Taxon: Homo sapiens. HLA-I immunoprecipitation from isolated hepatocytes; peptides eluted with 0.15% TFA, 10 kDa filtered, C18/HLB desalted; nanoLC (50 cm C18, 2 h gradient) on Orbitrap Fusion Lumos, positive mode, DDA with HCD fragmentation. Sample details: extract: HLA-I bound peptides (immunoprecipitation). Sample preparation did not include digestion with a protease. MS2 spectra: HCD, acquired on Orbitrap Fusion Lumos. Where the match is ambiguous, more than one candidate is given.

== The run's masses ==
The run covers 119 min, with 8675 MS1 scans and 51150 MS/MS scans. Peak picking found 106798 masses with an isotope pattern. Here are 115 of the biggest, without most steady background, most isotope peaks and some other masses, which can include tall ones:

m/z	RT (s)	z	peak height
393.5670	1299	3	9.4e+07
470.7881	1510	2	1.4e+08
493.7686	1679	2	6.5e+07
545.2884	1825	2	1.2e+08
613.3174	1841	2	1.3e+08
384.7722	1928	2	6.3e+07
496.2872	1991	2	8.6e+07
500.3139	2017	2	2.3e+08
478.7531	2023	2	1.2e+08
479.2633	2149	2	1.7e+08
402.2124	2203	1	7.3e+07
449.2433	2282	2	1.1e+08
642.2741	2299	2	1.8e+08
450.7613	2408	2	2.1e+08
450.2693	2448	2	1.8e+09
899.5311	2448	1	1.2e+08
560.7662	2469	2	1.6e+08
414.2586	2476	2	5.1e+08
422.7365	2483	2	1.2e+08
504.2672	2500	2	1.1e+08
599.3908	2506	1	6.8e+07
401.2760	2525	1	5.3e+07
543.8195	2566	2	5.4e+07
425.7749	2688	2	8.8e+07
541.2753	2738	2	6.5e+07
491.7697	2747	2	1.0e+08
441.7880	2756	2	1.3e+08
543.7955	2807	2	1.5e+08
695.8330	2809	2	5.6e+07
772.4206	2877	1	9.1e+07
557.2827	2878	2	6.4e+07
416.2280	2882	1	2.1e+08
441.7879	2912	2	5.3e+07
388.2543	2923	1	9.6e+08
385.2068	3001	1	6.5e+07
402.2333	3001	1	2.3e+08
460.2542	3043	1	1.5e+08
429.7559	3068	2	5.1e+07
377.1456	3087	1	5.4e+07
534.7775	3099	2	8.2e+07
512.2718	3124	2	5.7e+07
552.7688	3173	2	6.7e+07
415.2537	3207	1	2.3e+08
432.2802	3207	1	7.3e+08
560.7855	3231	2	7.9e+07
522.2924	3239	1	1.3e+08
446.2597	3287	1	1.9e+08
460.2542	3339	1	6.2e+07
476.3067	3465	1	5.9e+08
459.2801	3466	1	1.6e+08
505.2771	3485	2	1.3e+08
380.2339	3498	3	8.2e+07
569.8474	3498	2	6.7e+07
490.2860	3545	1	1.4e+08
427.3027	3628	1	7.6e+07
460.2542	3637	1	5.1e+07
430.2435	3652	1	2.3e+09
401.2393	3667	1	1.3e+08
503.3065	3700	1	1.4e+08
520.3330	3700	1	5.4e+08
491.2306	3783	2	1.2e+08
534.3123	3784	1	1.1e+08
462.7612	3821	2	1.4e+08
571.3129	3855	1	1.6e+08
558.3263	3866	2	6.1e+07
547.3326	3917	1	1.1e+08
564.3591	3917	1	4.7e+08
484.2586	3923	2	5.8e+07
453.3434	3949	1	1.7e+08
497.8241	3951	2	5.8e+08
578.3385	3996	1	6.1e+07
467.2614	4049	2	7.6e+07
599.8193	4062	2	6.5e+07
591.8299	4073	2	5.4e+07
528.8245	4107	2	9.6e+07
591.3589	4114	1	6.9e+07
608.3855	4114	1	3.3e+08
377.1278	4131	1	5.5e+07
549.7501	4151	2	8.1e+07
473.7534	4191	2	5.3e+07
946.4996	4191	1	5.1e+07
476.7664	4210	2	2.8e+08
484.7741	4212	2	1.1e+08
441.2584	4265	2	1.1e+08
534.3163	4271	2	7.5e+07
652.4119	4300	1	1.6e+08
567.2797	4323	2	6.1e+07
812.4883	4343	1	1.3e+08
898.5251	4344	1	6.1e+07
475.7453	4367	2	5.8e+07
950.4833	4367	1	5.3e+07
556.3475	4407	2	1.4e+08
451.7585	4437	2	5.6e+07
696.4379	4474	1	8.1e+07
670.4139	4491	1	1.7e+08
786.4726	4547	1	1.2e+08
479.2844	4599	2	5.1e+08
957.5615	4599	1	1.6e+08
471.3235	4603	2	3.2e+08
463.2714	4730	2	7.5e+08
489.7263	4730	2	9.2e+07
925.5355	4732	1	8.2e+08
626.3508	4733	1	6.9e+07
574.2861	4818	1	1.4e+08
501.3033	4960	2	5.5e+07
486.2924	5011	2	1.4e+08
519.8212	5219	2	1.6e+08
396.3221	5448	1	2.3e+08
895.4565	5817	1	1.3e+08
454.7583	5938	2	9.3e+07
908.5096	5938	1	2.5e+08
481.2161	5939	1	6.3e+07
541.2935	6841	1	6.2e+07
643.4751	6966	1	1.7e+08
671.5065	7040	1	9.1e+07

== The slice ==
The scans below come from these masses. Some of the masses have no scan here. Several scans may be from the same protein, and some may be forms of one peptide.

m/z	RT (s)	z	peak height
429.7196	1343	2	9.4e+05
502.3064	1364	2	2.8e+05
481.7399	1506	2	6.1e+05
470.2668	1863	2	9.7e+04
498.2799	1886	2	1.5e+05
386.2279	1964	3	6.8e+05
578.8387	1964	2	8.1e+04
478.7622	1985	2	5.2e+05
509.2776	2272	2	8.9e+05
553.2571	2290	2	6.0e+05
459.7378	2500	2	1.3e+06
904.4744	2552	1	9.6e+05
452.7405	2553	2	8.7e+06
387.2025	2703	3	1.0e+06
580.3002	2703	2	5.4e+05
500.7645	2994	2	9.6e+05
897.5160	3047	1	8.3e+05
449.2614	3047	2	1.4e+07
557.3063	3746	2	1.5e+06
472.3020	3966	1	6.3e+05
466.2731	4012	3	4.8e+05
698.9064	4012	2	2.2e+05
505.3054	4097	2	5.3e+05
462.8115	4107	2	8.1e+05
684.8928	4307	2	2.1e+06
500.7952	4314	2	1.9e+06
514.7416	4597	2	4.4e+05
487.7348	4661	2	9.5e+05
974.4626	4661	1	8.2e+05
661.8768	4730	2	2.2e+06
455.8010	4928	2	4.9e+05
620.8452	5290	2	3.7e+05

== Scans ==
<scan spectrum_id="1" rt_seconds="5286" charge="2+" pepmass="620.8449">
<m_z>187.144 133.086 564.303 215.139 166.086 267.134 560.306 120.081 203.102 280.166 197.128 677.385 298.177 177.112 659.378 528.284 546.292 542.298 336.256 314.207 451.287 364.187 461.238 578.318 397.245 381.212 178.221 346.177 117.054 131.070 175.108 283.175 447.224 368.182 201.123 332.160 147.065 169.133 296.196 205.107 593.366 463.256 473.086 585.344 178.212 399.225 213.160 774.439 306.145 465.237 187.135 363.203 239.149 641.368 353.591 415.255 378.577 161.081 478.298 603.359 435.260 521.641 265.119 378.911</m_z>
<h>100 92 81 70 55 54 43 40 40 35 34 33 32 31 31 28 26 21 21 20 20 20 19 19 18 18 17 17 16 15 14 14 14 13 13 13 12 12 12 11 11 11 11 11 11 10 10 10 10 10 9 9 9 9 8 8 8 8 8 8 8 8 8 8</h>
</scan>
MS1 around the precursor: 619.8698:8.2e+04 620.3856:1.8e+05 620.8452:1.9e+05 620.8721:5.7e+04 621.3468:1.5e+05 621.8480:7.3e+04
Identified fragments: 120.08 = Imm-F | 166.09 = y(1)+ | 175.11 = internal TT-CO | 187.14 = a(2)+ | 197.13 = b(2)-H2O+ | 201.12 = internal VT | 203.10 = internal TT | 213.16 = internal LV | 215.14 = b(2)+ | 265.12 = internal TY | 267.13 = y(2)+ | 280.17 = internal PVT-H2O | 296.20 = b(3)-H2O+ | 298.18 = internal PVT | 314.21 = b(3)+ | 346.18 = internal VTY-H2O | 364.19 = internal VTY | 368.18 = y(3)+ | 397.25 = b(4)-H2O+ | 399.23 = internal PVTT | 415.26 = b(4)+ | 461.24 = internal TYVP | 463.26 = internal VTYV | 546.29 = y(5)-H2O+ | 560.31 = b(5)-H2O+ | 564.30 = y(5)+ | 578.32 = b(5)+ | 659.38 = b(6)-H2O+ | 677.39 = b(6)+ | 774.44 = b(7)+
Proposed sequence: TLVTYVPVTTF (prob. 0.99)
Source protein: Large ribosomal subunit protein eL31 (RPL31, P62899)

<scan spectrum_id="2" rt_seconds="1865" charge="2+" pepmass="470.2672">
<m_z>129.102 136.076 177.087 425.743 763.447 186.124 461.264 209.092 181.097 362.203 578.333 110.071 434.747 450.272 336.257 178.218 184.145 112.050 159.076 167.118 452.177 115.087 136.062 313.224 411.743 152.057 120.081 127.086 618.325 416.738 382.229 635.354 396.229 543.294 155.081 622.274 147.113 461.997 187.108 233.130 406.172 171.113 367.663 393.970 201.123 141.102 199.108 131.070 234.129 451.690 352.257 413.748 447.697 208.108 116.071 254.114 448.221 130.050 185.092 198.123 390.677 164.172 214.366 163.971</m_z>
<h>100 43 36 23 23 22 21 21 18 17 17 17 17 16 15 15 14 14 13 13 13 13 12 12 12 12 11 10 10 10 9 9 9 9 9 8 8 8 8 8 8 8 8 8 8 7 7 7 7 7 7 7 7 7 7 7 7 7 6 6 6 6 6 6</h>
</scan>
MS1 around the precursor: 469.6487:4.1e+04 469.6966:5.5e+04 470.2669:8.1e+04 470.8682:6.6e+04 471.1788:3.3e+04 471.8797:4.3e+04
Identified fragments: 159.08 = y(2)-H2O+ | 177.09 = y(2)+ | 181.10 = a(2)+ | 209.09 = b(2)+ | 362.20 = y(4)+ | 382.23 = b(7)++ | 416.74 = b(8)-H2O++ | 425.74 = b(8)++ | 450.27 = b(4)+ | 461.26 = prec-H2O++ | 578.33 = b(5)+ | 618.33 = b(6)-NH3+ | 635.35 = b(6)+ | 763.45 = b(7)+
Proposed sequence: (-17.03)-QPKLQGKSA (prob. 0.99)
Source protein: RNA cytosine C(5)-methyltransferase NSUN2 (NSUN2, Q08J23)

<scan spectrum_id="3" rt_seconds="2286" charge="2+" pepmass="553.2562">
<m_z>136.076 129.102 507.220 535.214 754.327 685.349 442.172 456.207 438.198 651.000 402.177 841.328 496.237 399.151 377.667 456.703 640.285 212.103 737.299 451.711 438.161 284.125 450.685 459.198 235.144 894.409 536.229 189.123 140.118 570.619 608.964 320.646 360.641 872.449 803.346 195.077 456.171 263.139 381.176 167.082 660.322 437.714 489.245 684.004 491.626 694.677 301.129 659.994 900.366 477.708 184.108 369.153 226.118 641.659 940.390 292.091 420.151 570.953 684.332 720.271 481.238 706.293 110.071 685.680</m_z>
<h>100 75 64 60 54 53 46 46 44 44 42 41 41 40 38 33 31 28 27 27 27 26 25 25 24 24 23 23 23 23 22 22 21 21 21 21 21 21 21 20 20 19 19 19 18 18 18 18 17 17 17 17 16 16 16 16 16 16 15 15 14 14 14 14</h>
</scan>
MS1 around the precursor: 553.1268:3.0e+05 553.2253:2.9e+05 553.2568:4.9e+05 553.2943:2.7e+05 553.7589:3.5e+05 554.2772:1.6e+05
Identified fragments: 110.07 = Imm-H | 136.08 = Imm-Y | 184.11 = a(2)+ | 189.12 = y(2)+ | 195.08 = b(2)-NH3+ | 212.10 = b(2)+ | 369.15 = b(6)-NH3++ | 377.67 = b(6)++ | 450.69 = b(7)-NH3++ | 459.20 = b(7)++ | 489.25 = y(4)+ | 496.24 = y(8)++ | 640.29 = internal PNQYH | 737.30 = b(6)-NH3+ | 754.33 = b(6)+ | 803.35 = internal PNQYHY | 894.41 = y(7)+ | 900.37 = b(7)-NH3+
Proposed sequence: NPNQYHYVA (prob. 0.99)
Source protein: Cullin-4A (CUL4A, Q13619)

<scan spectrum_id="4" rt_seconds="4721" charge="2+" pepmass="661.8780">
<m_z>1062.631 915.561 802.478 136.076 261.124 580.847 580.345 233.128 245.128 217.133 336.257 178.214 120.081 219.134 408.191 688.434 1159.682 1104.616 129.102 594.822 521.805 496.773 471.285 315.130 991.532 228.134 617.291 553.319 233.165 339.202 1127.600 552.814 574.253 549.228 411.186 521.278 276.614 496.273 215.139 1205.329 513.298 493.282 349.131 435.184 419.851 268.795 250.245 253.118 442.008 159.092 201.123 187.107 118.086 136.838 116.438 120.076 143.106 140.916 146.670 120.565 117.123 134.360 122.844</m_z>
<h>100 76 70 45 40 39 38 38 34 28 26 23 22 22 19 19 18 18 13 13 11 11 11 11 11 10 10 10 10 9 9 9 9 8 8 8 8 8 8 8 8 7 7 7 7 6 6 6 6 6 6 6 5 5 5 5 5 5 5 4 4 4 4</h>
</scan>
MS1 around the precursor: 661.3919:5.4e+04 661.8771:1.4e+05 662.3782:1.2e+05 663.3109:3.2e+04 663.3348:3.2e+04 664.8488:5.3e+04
Identified fragments: 118.09 = y(1)+ | 120.08 = Imm-F | 136.08 = Imm-Y | 201.12 = y(2)-H2O+ | 215.14 = internal IT | 217.13 = internal PF-CO | 219.13 = y(2)+ | 228.13 = internal IN | 233.13 = a(2)+ | 245.13 = internal PF | 261.12 = b(2)+ | 408.19 = b(3)+ | 493.28 = a(4)+ | 496.27 = b(8)++ | 521.28 = b(4)+ | 552.81 = b(9)++ | 553.32 = b(9)++ iso1 | 580.35 = y(10)++ | 580.85 = y(10)++ iso1 | 594.82 = b(10)-NH3++ | 688.43 = y(6)+ | 802.48 = y(7)+ | 915.56 = y(8)+ | 991.53 = b(8)+ | 1062.63 = y(9)+ | 1104.62 = b(9)+ | 1159.68 = y(10)+
Proposed sequence: YPFINSRIITV (prob. 0.99)
Source protein: RNA cytosine C(5)-methyltransferase NSUN2 (NSUN2, Q08J23)

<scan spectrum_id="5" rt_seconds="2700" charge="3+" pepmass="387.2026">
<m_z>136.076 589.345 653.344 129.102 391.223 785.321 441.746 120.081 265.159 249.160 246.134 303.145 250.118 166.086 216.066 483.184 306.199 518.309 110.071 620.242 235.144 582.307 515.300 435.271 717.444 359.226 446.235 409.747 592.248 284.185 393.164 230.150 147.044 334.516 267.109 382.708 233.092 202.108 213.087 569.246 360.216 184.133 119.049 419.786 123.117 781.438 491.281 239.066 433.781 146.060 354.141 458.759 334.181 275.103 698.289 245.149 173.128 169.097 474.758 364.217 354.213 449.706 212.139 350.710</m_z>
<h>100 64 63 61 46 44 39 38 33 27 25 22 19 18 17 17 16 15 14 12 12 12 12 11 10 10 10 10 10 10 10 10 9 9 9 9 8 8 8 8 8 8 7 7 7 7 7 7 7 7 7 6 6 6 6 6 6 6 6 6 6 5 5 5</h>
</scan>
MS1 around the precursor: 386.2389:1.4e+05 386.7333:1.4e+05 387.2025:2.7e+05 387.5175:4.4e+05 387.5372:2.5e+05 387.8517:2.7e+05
Identified fragments: 120.08 = Imm-F | 136.08 = Imm-Y | 166.09 = y(1)+ | 250.12 = a(2)+ | 359.23 = y(6)-CH4SO++ | 382.71 = y(6)-NH3++ | 391.22 = y(6)++ | 409.75 = y(7)-CH4SO++ | 435.27 = y(3)+ | 441.75 = y(7)++ | 518.31 = y(4)-CH4SO+ | 582.31 = y(4)+ | 589.35 = y(5)-CH4SO+ | 653.34 = y(5)+ | 717.44 = y(6)-CH4SO+ | 781.44 = y(6)+
Proposed sequence: NYTKAM(+15.99)RLF (prob. 0.99)
Source protein: Acireductone dioxygenase (ADI1, Q9BV57)

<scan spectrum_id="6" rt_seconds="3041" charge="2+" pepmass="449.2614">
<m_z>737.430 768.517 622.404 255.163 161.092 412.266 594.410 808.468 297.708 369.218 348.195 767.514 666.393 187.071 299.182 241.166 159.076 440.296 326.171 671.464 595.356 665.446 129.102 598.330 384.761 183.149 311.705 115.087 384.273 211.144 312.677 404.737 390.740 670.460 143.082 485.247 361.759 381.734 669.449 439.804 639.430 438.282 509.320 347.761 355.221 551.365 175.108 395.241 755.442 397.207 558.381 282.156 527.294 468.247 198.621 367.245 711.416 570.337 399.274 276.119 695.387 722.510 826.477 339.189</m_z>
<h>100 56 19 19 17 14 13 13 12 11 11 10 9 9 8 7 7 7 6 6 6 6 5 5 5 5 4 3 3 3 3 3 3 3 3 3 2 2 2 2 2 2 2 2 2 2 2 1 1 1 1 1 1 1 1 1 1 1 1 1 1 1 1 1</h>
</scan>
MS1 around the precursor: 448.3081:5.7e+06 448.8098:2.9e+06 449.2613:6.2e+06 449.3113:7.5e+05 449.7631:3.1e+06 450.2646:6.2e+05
Identified fragments: 115.09 = a(2)+ | 143.08 = b(2)+ | 159.08 = internal DA-CO | 161.09 = y(2)+ | 183.15 = internal LP-CO | 187.07 = internal DA | 211.14 = internal LP | 255.16 = b(5)++ | 276.12 = y(3)+ | 282.16 = b(3)-NH3+ | 299.18 = b(3)+ | 311.71 = b(6)++ | 326.17 = internal PLD | 367.25 = internal RLP | 369.22 = b(7)++ | 384.27 = a(4)+ | 395.24 = b(4)-NH3+ | 397.21 = internal PLDA | 404.74 = b(8)++ | 412.27 = b(4)+ | 438.28 = internal ARLP | 468.25 = y(5)-H2O+ | 509.32 = b(5)+ | 594.41 = a(6)+ | 622.40 = b(6)+ | 737.43 = b(7)+ | 755.44 = y(7)+ | 808.47 = b(8)+ | 826.48 = y(8)+
Proposed sequence: AARLPLDAA (prob. 0.99)
Source protein: Transmembrane glycoprotein NMB (GPNMB, Q14956)

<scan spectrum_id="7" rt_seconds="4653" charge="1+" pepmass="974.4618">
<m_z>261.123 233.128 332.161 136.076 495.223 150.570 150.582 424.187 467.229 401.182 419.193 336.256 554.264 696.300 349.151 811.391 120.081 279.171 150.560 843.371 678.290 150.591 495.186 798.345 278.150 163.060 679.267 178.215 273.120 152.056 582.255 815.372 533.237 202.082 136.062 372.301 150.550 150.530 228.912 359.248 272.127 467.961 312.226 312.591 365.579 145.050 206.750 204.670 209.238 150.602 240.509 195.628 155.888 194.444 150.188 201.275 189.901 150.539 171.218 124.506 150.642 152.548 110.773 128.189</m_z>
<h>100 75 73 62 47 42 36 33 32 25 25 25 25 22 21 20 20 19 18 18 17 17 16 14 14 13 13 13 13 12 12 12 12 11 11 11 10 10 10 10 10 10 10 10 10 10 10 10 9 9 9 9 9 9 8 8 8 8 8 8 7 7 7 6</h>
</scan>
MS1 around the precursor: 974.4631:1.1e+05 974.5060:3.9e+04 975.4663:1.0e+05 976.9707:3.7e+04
Identified fragments: 120.08 = Imm-F | 136.08 = Imm-Y | 233.13 = a(2)+ | 261.12 = b(2)+ | 273.12 = internal ASN | 279.17 = y(2)+ | 332.16 = internal PYA | 349.15 = internal SNF | 419.19 = internal PYAS | 424.19 = b(3)+ | 467.23 = a(4)+ | 495.22 = b(4)+ | 533.24 = internal PYASN | 554.26 = a(5)+ | 582.26 = b(5)+ | 678.29 = b(6)-H2O+ | 679.27 = b(6)-NH3+ | 696.30 = b(6)+ | 811.39 = y(7)+ | 815.37 = a(7)+ | 843.37 = b(7)+
Proposed sequence: YPYASNFL (prob. 0.99)
Source protein: Lysosomal Pro-X carboxypeptidase (PRCP, P42785)

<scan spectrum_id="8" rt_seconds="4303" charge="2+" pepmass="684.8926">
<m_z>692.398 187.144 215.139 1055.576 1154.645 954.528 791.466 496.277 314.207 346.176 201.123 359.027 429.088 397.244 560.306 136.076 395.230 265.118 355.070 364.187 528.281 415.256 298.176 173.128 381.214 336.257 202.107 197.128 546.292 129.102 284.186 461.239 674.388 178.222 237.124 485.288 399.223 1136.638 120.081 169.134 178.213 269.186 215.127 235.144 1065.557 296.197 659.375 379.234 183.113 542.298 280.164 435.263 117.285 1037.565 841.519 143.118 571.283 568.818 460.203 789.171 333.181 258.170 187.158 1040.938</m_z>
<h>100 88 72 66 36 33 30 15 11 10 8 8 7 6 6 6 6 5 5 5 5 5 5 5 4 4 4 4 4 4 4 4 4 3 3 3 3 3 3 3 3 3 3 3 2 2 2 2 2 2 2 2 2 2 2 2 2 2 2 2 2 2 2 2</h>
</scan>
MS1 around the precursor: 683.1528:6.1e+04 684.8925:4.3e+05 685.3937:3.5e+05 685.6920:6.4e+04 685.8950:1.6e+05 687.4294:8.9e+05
Relative to scan 1, the neutral mass is about 128.10 Da heavier. Recurring here: scan 1's b(2)+, b(3)+ and b(4)+. Moved by the same mass: scan 1's y(2)+ to 395.23 (y(3)+ here), y(3)+ to 496.28 (y(4)+ here), y(5)+ to 692.40 (y(6)+ here).
Identified fragments: 120.08 = Imm-F | 129.10 = y(1)-H2O+ | 136.08 = Imm-Y | 173.13 = internal VT-CO | 183.11 = internal VT-H2O | 187.14 = a(2)+ | 197.13 = b(2)-H2O+ | 201.12 = internal VT | 215.14 = b(2)+ | 237.12 = internal TY-CO | 265.12 = internal TY | 280.16 = internal PVT-H2O | 296.20 = b(3)-H2O+ | 298.18 = internal PVT | 314.21 = b(3)+ | 346.18 = internal VTY-H2O | 364.19 = internal VTY | 395.23 = y(3)+ | 397.24 = b(4)-H2O+ | 399.22 = internal PVTT | 415.26 = b(4)+ | 461.24 = internal TYVP | 496.28 = y(4)+ | 546.29 = internal PVTTF | 560.31 = b(5)-H2O+ | 568.82 = y(10)-H2O++ | 659.38 = b(6)-H2O+ | 674.39 = y(6)-H2O+ | 692.40 = y(6)+ | 791.47 = y(7)+ | 954.53 = y(8)+ | 1037.57 = y(9)-H2O+ | 1055.58 = y(9)+ | 1136.64 = y(10)-H2O+ | 1154.65 = y(10)+
Proposed sequence: TLVTYVPVTTFK (prob. 0.99)
Source protein: Large ribosomal subunit protein eL31 (RPL31, P62899)

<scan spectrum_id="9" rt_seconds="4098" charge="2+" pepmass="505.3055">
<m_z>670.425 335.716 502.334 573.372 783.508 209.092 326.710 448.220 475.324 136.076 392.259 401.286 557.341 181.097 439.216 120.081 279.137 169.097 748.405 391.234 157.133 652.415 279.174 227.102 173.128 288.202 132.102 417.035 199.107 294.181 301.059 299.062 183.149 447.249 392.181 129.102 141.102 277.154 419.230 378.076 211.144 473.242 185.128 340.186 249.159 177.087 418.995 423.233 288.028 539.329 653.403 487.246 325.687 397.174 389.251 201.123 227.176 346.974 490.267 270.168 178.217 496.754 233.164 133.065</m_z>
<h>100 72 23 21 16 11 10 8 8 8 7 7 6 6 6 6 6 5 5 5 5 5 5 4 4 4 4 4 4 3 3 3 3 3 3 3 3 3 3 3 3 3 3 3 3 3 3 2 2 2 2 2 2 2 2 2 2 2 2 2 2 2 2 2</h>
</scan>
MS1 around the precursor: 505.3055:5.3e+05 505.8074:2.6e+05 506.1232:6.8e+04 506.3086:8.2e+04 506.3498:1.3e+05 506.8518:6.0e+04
Identified fragments: 132.10 = y(1)+ | 141.10 = internal PA-CO | 169.10 = internal PA | 183.15 = internal PL-CO | 199.11 = a(2)+ | 209.09 = b(2)-H2O+ | 211.14 = internal PL | 227.10 = b(2)+ | 288.20 = y(2)+ | 326.71 = y(6)-H2O++ | 335.72 = y(6)++ | 340.19 = b(3)+ | 392.26 = y(7)++ | 401.29 = y(3)+ | 419.23 = b(4)-H2O+ | 490.27 = b(5)-H2O+ | 502.33 = y(4)+ | 539.33 = internal PATLR | 573.37 = y(5)+ | 652.42 = y(6)-H2O+ | 653.40 = y(6)-NH3+ | 670.43 = y(6)+ | 783.51 = y(7)+
Proposed sequence: EPLPATLRI (prob. 0.99)
Source protein: RNA cytosine C(5)-methyltransferase NSUN2 (NSUN2, Q08J23)

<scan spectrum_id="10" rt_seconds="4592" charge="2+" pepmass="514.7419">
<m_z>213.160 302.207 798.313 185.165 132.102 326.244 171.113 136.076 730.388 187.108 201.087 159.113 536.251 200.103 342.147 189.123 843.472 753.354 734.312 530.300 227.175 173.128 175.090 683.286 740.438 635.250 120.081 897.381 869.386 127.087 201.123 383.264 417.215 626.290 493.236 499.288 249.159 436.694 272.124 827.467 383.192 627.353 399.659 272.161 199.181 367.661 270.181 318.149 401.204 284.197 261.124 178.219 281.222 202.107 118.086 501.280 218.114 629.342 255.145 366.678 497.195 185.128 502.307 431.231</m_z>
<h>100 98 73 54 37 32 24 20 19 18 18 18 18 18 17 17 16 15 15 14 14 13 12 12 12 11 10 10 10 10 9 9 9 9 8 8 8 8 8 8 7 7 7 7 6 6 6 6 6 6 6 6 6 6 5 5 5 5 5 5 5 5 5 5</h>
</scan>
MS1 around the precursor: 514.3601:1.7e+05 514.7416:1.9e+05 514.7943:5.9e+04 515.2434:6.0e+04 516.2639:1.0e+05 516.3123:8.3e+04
Identified fragments: 120.08 = Imm-F | 132.10 = y(1)+ | 136.08 = Imm-Y | 213.16 = y(2)-H2O+ | 261.12 = b(2)+ | 493.24 = y(4)+ | 536.25 = b(5)+ | 683.29 = b(6)+ | 734.31 = b(7)-CH4SO+ | 798.31 = b(7)+ | 869.39 = a(8)+ | 897.38 = b(8)+
Proposed sequence: YPAGFM(+15.99)DVI (prob. 0.99)
Source protein: Small ribosomal subunit protein eS4, X isoform (RPS4X, P62701) (or a close relative)
Apparently also in the isolation window: SVITQVFHV (2+, m/z 515.29): 118.09 = y(1)+ | 187.11 = b(2)+ | 255.15 = y(2)+ | 501.28 = y(4)+ | 629.34 = y(5)+ | 730.39 = y(6)+ | 843.47 = y(7)+

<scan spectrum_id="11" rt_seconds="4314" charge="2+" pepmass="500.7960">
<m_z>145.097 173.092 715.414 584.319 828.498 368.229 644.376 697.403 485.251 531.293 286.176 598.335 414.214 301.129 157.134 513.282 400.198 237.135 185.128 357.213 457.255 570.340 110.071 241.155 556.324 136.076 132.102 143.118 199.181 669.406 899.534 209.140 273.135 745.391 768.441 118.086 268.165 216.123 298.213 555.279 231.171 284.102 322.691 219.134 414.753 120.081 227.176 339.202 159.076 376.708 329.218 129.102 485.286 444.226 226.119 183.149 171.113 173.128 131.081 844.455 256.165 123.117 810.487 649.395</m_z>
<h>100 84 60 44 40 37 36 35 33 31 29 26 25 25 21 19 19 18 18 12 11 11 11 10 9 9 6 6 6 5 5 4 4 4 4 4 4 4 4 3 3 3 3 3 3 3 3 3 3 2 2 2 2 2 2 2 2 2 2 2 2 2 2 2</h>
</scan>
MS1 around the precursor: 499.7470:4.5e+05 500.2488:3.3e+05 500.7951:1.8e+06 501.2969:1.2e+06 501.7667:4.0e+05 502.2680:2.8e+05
Identified fragments: 110.07 = Imm-H | 132.10 = y(1)+ | 136.08 = Imm-Y | 145.10 = a(2)+ | 157.13 = internal AL-CO | 173.09 = b(2)+ | 185.13 = internal AL | 209.14 = internal HV-CO | 231.17 = y(2)+ | 237.14 = internal HV | 256.17 = internal ALA | 268.17 = b(3)-H2O+ | 273.14 = internal YH-CO | 286.18 = b(3)+ | 298.21 = internal LAI | 301.13 = internal YH | 322.69 = y(5)++ | 329.22 = a(4)+ | 339.20 = b(4)-H2O+ | 357.21 = b(4)+ | 368.23 = y(3)+ | 376.71 = b(7)-H2O++ | 400.20 = internal YHV | 414.21 = internal IYH | 414.75 = y(7)++ | 485.25 = internal AIYH | 513.28 = y(4)-H2O+ | 531.29 = y(4)+ | 644.38 = y(5)+ | 715.41 = y(6)+ | 828.50 = y(7)+ | 899.53 = y(8)+
Proposed sequence: TALAIYHVI (prob. 0.99)
Source protein: Lysosomal-associated transmembrane protein 5 (LAPTM5, Q13571)

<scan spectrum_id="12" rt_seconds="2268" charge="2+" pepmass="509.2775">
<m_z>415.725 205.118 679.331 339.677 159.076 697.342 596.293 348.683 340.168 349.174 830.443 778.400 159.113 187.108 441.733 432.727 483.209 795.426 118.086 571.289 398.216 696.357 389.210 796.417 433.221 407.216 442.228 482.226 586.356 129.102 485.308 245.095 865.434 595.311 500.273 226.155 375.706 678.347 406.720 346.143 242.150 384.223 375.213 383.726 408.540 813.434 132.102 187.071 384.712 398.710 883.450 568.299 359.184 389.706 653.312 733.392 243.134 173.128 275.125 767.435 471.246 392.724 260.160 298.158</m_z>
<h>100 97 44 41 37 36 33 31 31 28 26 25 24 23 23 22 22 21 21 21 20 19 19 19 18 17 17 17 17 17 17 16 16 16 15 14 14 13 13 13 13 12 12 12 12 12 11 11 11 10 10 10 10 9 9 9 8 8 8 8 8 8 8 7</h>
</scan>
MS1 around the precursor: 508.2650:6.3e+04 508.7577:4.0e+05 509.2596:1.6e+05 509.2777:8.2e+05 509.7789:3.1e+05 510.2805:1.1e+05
Identified fragments: 118.09 = y(1)+ | 187.11 = y(2)-H2O+ | 205.12 = y(2)+ | 275.13 = internal HH | 298.16 = b(5)-H2O++ | 348.68 = b(6)-H2O++ | 349.17 = b(6)-NH3++ | 398.22 = b(7)-H2O++ | 398.71 = b(7)-NH3++ | 407.22 = b(7)++ | 441.73 = b(8)-H2O++ | 442.23 = b(8)-NH3++ | 482.23 = b(4)-H2O+ | 483.21 = b(4)-NH3+ | 500.27 = prec-H2O++ | 595.31 = b(5)-H2O+ | 596.29 = b(5)-NH3+ | 696.36 = b(6)-H2O+ | 697.34 = b(6)-NH3+ | 795.43 = b(7)-H2O+ | 796.42 = b(7)-NH3+ | 813.43 = b(7)+ | 883.45 = b(8)-NH3+
Proposed sequence: QPHHITVSV (prob. 0.90)
Source protein: Nuclear factor 1 B-type (NFIB, O00712)
Apparently also in the isolation window: DAPM(+15.99)TPKQI (2+, m/z 508.76): 132.10 = y(1)+ | 187.07 = b(2)+ | 260.16 = y(2)+ | 485.31 = y(4)+ | 586.36 = y(5)+ | 733.39 = y(6)+ | 830.44 = y(7)+

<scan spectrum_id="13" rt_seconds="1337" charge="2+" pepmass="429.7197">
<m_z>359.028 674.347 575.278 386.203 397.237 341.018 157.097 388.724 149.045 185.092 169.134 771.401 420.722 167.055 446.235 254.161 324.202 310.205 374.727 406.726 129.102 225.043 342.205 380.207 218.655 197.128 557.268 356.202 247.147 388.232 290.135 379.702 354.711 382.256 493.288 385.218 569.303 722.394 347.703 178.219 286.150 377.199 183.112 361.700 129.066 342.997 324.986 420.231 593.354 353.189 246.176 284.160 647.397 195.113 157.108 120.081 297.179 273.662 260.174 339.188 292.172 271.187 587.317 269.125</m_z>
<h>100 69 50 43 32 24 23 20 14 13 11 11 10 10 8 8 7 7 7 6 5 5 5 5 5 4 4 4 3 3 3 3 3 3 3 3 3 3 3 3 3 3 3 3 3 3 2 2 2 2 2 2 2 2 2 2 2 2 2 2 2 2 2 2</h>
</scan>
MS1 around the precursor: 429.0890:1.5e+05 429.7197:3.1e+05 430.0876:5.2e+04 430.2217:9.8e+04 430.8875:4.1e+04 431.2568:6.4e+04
Identified fragments: 157.10 = a(2)+ | 169.13 = internal PV-CO | 185.09 = b(2)+ | 197.13 = internal PV | 254.16 = internal RP | 284.16 = b(3)+ | 286.15 = internal ER | 290.14 = y(3)+ | 377.20 = b(7)++ | 385.22 = internal VER | 386.20 = y(7)++ | 446.24 = y(4)+ | 557.27 = y(5)-H2O+ | 569.30 = b(5)+ | 575.28 = y(5)+ | 674.35 = y(6)+ | 771.40 = y(7)+
Proposed sequence: SPVERPSS (prob. 0.95)
Source protein: E3 ubiquitin-protein ligase AMFR (AMFR, Q9UKV5)

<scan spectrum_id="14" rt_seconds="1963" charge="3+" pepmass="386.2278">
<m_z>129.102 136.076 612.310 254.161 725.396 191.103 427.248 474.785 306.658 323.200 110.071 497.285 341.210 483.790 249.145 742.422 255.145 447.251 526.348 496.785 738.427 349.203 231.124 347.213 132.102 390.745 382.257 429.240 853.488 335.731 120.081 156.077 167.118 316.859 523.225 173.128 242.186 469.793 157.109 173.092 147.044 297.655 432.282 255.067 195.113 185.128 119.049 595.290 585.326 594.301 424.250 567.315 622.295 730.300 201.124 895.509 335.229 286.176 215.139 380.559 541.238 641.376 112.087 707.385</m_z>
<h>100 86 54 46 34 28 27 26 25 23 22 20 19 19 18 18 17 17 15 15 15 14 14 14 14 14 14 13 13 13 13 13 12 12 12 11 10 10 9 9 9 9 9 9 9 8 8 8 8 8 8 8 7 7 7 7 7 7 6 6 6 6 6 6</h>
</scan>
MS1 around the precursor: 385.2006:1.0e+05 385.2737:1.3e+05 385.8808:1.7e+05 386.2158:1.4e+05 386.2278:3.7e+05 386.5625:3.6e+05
Identified fragments: 112.09 = Imm-R-NH3 | 173.09 = y(2)-H2O+ | 191.10 = y(2)+ | 249.15 = b(4)++ | 254.16 = b(2)+ | 286.18 = y(3)-H2O+ | 297.66 = b(5)-H2O++ | 306.66 = b(5)++ | 382.26 = b(3)+ | 427.25 = b(7)++ | 432.28 = y(4)+ | 474.79 = b(8)-H2O++ | 483.79 = b(8)++ | 497.29 = b(4)+ | 594.30 = b(5)-H2O+ | 612.31 = b(5)+ | 707.39 = b(6)-H2O+ | 725.40 = b(6)+ | 853.49 = b(7)+
Proposed sequence: RPKDDIKLTA (prob. 0.99)
Source protein: Regulator of nonsense transcripts 2 (UPF2, Q9HAU5)

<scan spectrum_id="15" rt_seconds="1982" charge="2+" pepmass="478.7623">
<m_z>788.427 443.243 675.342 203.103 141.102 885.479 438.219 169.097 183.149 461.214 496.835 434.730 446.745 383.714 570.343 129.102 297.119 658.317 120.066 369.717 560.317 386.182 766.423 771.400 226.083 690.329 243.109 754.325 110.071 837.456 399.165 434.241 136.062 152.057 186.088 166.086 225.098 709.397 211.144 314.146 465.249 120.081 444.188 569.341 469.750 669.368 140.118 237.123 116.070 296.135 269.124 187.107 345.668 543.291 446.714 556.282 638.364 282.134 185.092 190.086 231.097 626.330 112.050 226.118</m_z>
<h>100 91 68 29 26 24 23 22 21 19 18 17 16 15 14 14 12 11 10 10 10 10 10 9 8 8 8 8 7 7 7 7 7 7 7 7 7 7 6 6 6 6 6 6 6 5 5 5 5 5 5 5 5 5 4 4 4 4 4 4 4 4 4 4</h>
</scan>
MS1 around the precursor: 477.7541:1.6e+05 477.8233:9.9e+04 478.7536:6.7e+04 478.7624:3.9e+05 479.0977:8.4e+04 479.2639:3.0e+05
Identified fragments: 120.07 = y(1)+ | 141.10 = a(2)+ | 169.10 = b(2)+ | 183.15 = internal PI-CO | 186.09 = internal GQ | 211.14 = internal PI | 231.10 = y(2)-NH3+ | 434.24 = y(8)-H2O++ | 434.73 = y(8)-NH3++ | 443.24 = y(8)++ | 543.29 = y(5)-NH3+ | 560.32 = y(5)+ | 638.36 = internal PIDRVG | 658.32 = y(6)-NH3+ | 675.34 = y(6)+ | 709.40 = b(7)+ | 771.40 = y(7)-NH3+ | 788.43 = y(7)+ | 837.46 = b(8)+ | 885.48 = y(8)+
Proposed sequence: APIDRVGQT (prob. 0.99)
Source protein: Heterogeneous nuclear ribonucleoprotein M (HNRNPM, P52272)

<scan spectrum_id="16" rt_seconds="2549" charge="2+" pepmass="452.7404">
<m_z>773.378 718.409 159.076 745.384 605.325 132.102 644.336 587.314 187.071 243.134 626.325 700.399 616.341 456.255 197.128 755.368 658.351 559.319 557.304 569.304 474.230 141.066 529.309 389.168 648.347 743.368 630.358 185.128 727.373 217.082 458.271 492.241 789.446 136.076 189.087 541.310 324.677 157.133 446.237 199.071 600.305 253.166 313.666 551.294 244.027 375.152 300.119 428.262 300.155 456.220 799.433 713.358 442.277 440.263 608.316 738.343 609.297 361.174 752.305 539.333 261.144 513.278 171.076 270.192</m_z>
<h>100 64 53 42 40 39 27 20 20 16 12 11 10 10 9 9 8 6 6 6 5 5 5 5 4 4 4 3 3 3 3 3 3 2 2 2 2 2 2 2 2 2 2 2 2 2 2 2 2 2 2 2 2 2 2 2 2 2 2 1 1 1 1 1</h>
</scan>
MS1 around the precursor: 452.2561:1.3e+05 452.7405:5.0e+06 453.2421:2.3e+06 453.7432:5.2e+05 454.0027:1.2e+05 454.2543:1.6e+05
Identified fragments: 132.10 = y(1)+ | 157.13 = internal AI-CO | 159.08 = a(2)+ | 171.08 = internal TS-H2O | 185.13 = internal AI | 187.07 = b(2)+ | 189.09 = internal TS | 199.07 = internal SE-H2O | 217.08 = internal SE | 243.13 = y(2)-H2O+ | 261.14 = y(2)+ | 270.19 = internal IR | 300.16 = b(3)+ | 313.67 = b(6)-H2O++ | 428.26 = a(4)+ | 442.28 = internal AIRT | 456.26 = b(4)+ | 458.27 = internal IRTS | 474.23 = internal RTSE | 529.31 = a(5)+ | 557.30 = b(5)+ | 587.31 = y(5)-H2O+ | 605.33 = y(5)+ | 616.34 = a(6)+ | 626.33 = b(6)-H2O+ | 644.34 = b(6)+ | 700.40 = y(6)-H2O+ | 718.41 = y(6)+ | 745.38 = a(7)+ | 755.37 = b(7)-H2O+ | 773.38 = b(7)+ | 789.45 = y(7)+
Proposed sequence: DAIRTSEI (prob. 0.99)
Source protein: Protein C1orf43 (C1orf43, Q9BWL3)

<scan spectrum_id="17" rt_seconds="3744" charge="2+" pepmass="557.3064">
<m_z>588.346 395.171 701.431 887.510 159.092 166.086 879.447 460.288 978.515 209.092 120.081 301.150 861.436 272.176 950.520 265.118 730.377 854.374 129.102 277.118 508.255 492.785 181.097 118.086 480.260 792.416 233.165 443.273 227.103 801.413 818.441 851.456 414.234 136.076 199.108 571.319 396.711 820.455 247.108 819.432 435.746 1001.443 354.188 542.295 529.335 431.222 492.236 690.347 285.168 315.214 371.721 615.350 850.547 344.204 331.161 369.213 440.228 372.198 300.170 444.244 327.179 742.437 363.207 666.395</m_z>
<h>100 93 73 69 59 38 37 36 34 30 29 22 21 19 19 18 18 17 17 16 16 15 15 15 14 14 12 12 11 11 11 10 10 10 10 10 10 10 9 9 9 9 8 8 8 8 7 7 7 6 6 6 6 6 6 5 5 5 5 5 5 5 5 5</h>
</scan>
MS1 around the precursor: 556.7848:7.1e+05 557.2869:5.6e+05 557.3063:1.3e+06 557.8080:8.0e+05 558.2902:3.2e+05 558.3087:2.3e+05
Identified fragments: 118.09 = y(1)+ | 159.09 = Imm-W | 199.11 = a(2)+ | 209.09 = b(2)-H2O+ | 227.10 = b(2)+ | 272.18 = internal WL-CO | 285.17 = internal QR | 300.17 = internal WL | 354.19 = internal QRS-H2O | 372.20 = internal QRS | 395.17 = b(3)-H2O+ | 396.71 = b(6)-H2O++ | 435.75 = y(7)-NH3++ | 440.23 = b(7)-H2O++ | 460.29 = y(4)+ | 492.79 = y(8)++ | 508.26 = b(4)-H2O+ | 571.32 = y(5)-NH3+ | 588.35 = y(5)+ | 701.43 = y(6)+ | 792.42 = b(6)-H2O+ | 879.45 = b(7)-H2O+ | 887.51 = y(7)+ | 978.52 = b(8)-H2O+
Proposed sequence: EPWLQRSVV (prob. 0.99)
Source protein: Prolyl 4-hydroxylase subunit alpha-3 (P4HA3, Q7Z4N8)

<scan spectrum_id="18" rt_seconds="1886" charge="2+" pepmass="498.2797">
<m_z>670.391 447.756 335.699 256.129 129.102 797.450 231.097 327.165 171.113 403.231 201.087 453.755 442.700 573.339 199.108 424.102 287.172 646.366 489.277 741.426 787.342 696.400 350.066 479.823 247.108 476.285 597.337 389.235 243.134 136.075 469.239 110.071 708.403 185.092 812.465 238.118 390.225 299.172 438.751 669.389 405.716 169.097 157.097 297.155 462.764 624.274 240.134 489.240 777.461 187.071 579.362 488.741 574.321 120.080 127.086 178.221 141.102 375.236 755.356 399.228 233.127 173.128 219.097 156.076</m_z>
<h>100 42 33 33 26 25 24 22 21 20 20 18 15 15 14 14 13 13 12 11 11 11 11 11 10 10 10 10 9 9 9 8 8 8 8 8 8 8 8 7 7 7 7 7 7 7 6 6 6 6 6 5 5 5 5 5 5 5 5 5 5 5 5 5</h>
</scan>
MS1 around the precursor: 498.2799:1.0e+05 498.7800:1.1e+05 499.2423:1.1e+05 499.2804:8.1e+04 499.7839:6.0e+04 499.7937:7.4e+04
Identified fragments: 110.07 = Imm-H | 171.11 = a(2)+ | 199.11 = b(2)+ | 201.09 = y(2)-H2O+ | 219.10 = y(2)+ | 299.17 = y(5)++ | 389.24 = b(7)++ | 390.23 = y(7)-H2O++ | 399.23 = b(4)+ | 438.75 = y(8)-H2O++ | 447.76 = y(8)++ | 453.76 = b(8)++ | 469.24 = y(4)+ | 489.28 = prec-H2O++ | 597.34 = y(5)+ | 646.37 = b(6)-H2O+ | 696.40 = y(6)+ | 777.46 = b(7)+ | 797.45 = y(7)+
Proposed sequence: TPTVKHLEA (prob. 0.99)
Source protein: E3 ubiquitin-protein ligase pellino homolog 1 (PELI1, Q96FA3)

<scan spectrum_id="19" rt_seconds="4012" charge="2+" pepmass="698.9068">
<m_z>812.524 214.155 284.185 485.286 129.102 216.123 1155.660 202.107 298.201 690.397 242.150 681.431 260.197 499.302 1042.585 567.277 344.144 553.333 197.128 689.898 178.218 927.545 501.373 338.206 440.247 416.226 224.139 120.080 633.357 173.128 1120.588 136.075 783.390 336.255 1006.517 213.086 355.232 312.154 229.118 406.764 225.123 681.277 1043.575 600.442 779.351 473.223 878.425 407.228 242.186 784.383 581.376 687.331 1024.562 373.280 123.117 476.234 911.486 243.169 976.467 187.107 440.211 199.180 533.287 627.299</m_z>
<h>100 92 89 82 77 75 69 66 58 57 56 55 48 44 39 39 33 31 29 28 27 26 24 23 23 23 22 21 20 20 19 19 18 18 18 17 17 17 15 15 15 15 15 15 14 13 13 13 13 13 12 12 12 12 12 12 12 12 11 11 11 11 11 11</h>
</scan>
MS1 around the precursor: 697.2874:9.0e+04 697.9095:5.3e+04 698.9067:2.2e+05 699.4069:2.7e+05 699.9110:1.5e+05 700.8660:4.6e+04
Identified fragments: 213.09 = internal DP | 214.16 = a(2)+ | 224.14 = b(2)-H2O+ | 225.12 = b(2)-NH3+ | 229.12 = internal LD | 242.15 = b(2)+ | 242.19 = y(2)-H2O+ | 243.17 = y(2)-NH3+ | 260.20 = y(2)+ | 312.15 = internal PDV | 338.21 = b(3)-NH3+ | 344.14 = internal LDD | 355.23 = b(3)+ | 373.28 = y(3)+ | 406.76 = y(7)++ | 440.25 = internal PDVK | 501.37 = y(4)+ | 553.33 = internal PDVKI | 567.28 = b(5)-H2O+ | 600.44 = y(5)+ | 633.36 = b(11)++ | 681.43 = internal PDVKIK | 689.90 = prec-H2O++ | 690.40 = prec-NH3++ | 779.35 = b(7)-H2O+ | 812.52 = y(7)+ | 878.43 = b(8)-H2O+ | 927.55 = y(8)+ | 1006.52 = b(9)-H2O+ | 1024.56 = y(9)-H2O+ | 1042.59 = y(9)+ | 1120.59 = b(10)-NH3+ | 1155.66 = y(10)+
Proposed sequence: QLLDDPDVKIKL (prob. 0.99)
Source protein: Arylacetamide deacetylase (AADAC, P22760)

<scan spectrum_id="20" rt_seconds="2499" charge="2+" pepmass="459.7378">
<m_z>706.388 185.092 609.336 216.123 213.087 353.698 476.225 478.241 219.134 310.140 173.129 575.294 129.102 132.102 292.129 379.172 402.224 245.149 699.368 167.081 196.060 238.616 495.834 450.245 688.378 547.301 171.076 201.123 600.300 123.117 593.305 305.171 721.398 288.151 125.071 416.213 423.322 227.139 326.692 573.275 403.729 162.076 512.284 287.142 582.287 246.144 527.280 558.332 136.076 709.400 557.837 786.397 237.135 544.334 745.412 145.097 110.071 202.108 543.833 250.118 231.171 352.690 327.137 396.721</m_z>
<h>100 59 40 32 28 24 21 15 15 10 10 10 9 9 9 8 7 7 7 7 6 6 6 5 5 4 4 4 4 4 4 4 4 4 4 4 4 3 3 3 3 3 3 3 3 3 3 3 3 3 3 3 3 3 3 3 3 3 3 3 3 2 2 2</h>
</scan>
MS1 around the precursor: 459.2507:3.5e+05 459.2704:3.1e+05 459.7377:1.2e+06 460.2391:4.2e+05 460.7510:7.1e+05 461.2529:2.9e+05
Identified fragments: 110.07 = Imm-H | 132.10 = y(1)+ | 185.09 = a(2)+ | 213.09 = b(2)+ | 231.17 = y(2)+ | 237.14 = internal HV | 292.13 = b(3)-H2O+ | 305.17 = y(6)++ | 310.14 = b(3)+ | 353.70 = y(7)++ | 379.17 = internal PGSH | 402.22 = y(8)++ | 476.23 = internal PPGSH | 478.24 = internal PGSHV | 512.28 = y(5)+ | 573.28 = internal PPPGSH | 575.29 = internal PPGSHV | 609.34 = y(6)+ | 688.38 = y(7)-H2O+ | 706.39 = y(7)+
Proposed sequence: DPPPGSHVI (prob. 0.99)
Source protein: 28S rRNA (cytosine-C(5))-methyltransferase (NSUN5, Q96P11)
Apparently also in the isolation window: TAKDPSVSI (2+, m/z 459.25): 219.13 = y(2)+ | 416.21 = b(4)+ | 600.30 = b(6)+ | 699.37 = b(7)+ | 745.41 = y(7)+ | 786.40 = b(8)+

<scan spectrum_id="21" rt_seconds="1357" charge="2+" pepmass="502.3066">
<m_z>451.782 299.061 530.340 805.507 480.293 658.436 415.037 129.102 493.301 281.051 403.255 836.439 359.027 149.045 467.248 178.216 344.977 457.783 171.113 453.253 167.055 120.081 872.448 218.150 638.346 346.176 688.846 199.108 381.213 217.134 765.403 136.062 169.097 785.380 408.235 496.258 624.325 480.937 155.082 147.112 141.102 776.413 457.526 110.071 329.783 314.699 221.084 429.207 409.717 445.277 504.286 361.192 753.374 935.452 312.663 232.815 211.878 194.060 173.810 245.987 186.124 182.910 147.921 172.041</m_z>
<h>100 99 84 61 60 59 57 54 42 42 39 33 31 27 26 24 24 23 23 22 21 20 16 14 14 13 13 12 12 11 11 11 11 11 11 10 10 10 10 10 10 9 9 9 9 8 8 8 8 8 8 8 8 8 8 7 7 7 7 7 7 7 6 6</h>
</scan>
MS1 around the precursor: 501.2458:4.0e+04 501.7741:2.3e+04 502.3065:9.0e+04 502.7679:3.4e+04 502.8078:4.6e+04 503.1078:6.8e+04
Identified fragments: 120.08 = Imm-F | 171.11 = a(2)+ | 199.11 = b(2)+ | 218.15 = y(2)+ | 346.18 = b(3)+ | 403.26 = y(7)++ | 451.78 = y(8)++ | 457.78 = b(8)++ | 493.30 = prec-H2O++ | 530.34 = y(5)+ | 658.44 = y(6)+ | 805.51 = y(7)+
Proposed sequence: TPFKGVRKA (prob. 0.99)
Source protein: Protein C1orf43 (C1orf43, Q9BWL3)

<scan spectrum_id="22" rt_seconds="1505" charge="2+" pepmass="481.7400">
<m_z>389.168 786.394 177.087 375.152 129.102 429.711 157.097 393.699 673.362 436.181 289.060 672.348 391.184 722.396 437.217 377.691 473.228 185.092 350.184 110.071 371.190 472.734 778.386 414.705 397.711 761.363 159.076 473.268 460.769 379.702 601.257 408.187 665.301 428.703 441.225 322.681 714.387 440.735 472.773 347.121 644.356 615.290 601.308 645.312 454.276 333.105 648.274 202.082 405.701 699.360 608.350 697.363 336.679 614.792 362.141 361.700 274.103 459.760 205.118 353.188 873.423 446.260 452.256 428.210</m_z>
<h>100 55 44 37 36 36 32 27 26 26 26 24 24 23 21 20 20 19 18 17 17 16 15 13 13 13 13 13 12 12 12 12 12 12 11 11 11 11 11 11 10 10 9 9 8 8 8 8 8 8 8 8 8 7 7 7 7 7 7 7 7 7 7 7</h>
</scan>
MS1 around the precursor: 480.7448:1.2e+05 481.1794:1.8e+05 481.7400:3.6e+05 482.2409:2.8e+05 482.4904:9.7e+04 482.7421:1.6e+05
Identified fragments: 157.10 = a(2)+ | 159.08 = y(2)-H2O+ | 177.09 = y(2)+ | 185.09 = b(2)+ | 274.10 = y(3)-NH3+ | 336.68 = b(6)++ | 393.70 = b(7)++ | 428.21 = b(8)-H2O++ | 428.70 = b(8)-NH3++ | 429.71 = y(8)-NH3++ | 437.22 = b(8)++ | 454.28 = b(4)+ | 472.73 = prec-H2O++ | 473.23 = prec-NH3++ | 601.31 = b(5)+ | 608.35 = b(6)-CH4SO+ | 644.36 = a(6)+ | 648.27 = y(6)-NH3+ | 665.30 = y(6)+ | 672.35 = b(6)+ | 699.36 = internal PLRM(+15.99)AN | 714.39 = y(7)-CH4SO+ | 722.40 = b(7)-CH4SO+ | 761.36 = y(7)-NH3+ | 778.39 = y(7)+ | 786.39 = b(7)+ | 873.42 = b(8)+
Proposed sequence: SPLRM(+15.99)ANSA (prob. 0.99)
Source protein: Transmembrane glycoprotein NMB (GPNMB, Q14956)

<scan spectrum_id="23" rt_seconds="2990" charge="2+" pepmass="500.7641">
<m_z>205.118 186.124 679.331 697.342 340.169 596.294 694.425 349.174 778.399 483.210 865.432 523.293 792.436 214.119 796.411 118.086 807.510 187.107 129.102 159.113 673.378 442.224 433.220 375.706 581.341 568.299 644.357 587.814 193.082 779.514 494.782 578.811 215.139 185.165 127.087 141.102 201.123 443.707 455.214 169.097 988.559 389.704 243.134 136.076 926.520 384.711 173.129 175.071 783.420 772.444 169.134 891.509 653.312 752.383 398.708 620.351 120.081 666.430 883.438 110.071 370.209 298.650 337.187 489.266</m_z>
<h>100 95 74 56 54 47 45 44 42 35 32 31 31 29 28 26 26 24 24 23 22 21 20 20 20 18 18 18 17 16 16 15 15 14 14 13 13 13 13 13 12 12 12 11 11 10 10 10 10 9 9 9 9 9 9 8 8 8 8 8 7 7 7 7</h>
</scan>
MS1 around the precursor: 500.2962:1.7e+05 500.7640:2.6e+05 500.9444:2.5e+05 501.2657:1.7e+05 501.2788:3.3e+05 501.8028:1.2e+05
Relative to scan 12, the neutral mass is about 17.03 Da lighter. Recurring here: that scan's y(1)+ and y(2)+. Moved by the same mass, divided by the ion's charge: that scan's b(7)+ to 796.41, b(7)++ to 398.71.
Identified fragments: 110.07 = Imm-H | 118.09 = y(1)+ | 173.13 = internal TV-CO | 187.11 = y(2)-H2O+ | 201.12 = internal TV | 205.12 = y(2)+ | 215.14 = internal IT | 298.65 = b(5)++ | 340.17 = b(6)-H2O++ | 349.17 = b(6)++ | 389.70 = b(7)-H2O++ | 398.71 = b(7)++ | 433.22 = b(8)-H2O++ | 442.22 = b(8)++ | 455.21 = a(4)+ | 483.21 = b(4)+ | 568.30 = a(5)+ | 596.29 = b(5)+ | 679.33 = b(6)-H2O+ | 697.34 = b(6)+ | 778.40 = b(7)-H2O+ | 792.44 = y(7)+ | 796.41 = b(7)+ | 865.43 = b(8)-H2O+ | 883.44 = b(8)+
Proposed sequence: (-17.03)-QPHHITVSV (prob. 0.99)
Source protein: Nuclear factor 1 B-type (NFIB, O00712)

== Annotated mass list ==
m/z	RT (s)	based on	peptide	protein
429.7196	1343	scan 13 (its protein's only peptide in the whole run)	SPVERPSS	AMFR (rests on one peptide)
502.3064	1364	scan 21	TPFKGVRKA	C1orf43
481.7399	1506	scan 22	SPLRM(+15.99)ANSA	GPNMB
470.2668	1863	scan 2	(-17.03)-QPKLQGKSA	NSUN2
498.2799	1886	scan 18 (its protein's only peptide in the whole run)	TPTVKHLEA	PELI1 (rests on one peptide)
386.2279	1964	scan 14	RPKDDIKLTA	UPF2
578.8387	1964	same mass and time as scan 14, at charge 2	RPKDDIKLTA	UPF2
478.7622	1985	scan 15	APIDRVGQT	HNRNPM
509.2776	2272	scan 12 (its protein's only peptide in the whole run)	QPHHITVSV	NFIB (rests on one peptide)
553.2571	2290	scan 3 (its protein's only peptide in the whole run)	NPNQYHYVA	CUL4A (rests on one peptide)
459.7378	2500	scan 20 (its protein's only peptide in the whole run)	DPPPGSHVI	NSUN5 (rests on one peptide)
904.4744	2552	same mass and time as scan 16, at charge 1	DAIRTSEI	C1orf43
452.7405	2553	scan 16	DAIRTSEI	C1orf43
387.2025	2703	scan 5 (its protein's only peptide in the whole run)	NYTKAM(+15.99)RLF	ADI1 (rests on one peptide)
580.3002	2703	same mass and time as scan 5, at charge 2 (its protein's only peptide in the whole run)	NYTKAM(+15.99)RLF	ADI1 (rests on one peptide)
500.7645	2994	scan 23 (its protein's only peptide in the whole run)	(-17.03)-QPHHITVSV	NFIB (rests on one peptide)
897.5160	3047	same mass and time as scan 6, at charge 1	AARLPLDAA	GPNMB
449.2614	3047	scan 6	AARLPLDAA	GPNMB
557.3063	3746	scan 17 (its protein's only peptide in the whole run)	EPWLQRSVV	P4HA3 (rests on one peptide)
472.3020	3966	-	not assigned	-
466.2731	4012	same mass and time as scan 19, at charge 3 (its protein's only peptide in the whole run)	QLLDDPDVKIKL	AADAC (rests on one peptide)
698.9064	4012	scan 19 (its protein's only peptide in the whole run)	QLLDDPDVKIKL	AADAC (rests on one peptide)
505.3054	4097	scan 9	EPLPATLRI	NSUN2
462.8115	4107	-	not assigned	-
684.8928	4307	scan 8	TLVTYVPVTTFK	RPL31
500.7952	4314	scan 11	TALAIYHVI	LAPTM5
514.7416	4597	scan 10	YPAGFM(+15.99)DVI	RPS4X (or a close relative)
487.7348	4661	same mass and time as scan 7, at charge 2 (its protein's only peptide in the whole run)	YPYASNFL	PRCP (rests on one peptide)
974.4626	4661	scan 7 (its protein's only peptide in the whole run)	YPYASNFL	PRCP (rests on one peptide)
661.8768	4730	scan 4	YPFINSRIITV	NSUN2
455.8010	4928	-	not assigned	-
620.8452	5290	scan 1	TLVTYVPVTTF	RPL31

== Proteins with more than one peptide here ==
- Scans 1 and 8: 2 peptides of Large ribosomal subunit protein eL31 (RPL31, P62899). These scans cover residues 104-115 of its 125 residues.
- Scans 2, 4 and 9: 3 peptides of RNA cytosine C(5)-methyltransferase NSUN2 (NSUN2, Q08J23). These scans cover residues 72-80, 439-447 and 612-622 of its 767 residues.
- Scans 6 and 22: 2 peptides of Transmembrane glycoprotein NMB (GPNMB, Q14956). These scans cover residues 14-22 and 492-500 of its 572 residues.
- Scans 16 and 21: 2 peptides of Protein C1orf43 (C1orf43, Q9BWL3). These scans cover residues 108-115 and 144-152 of its 253 residues.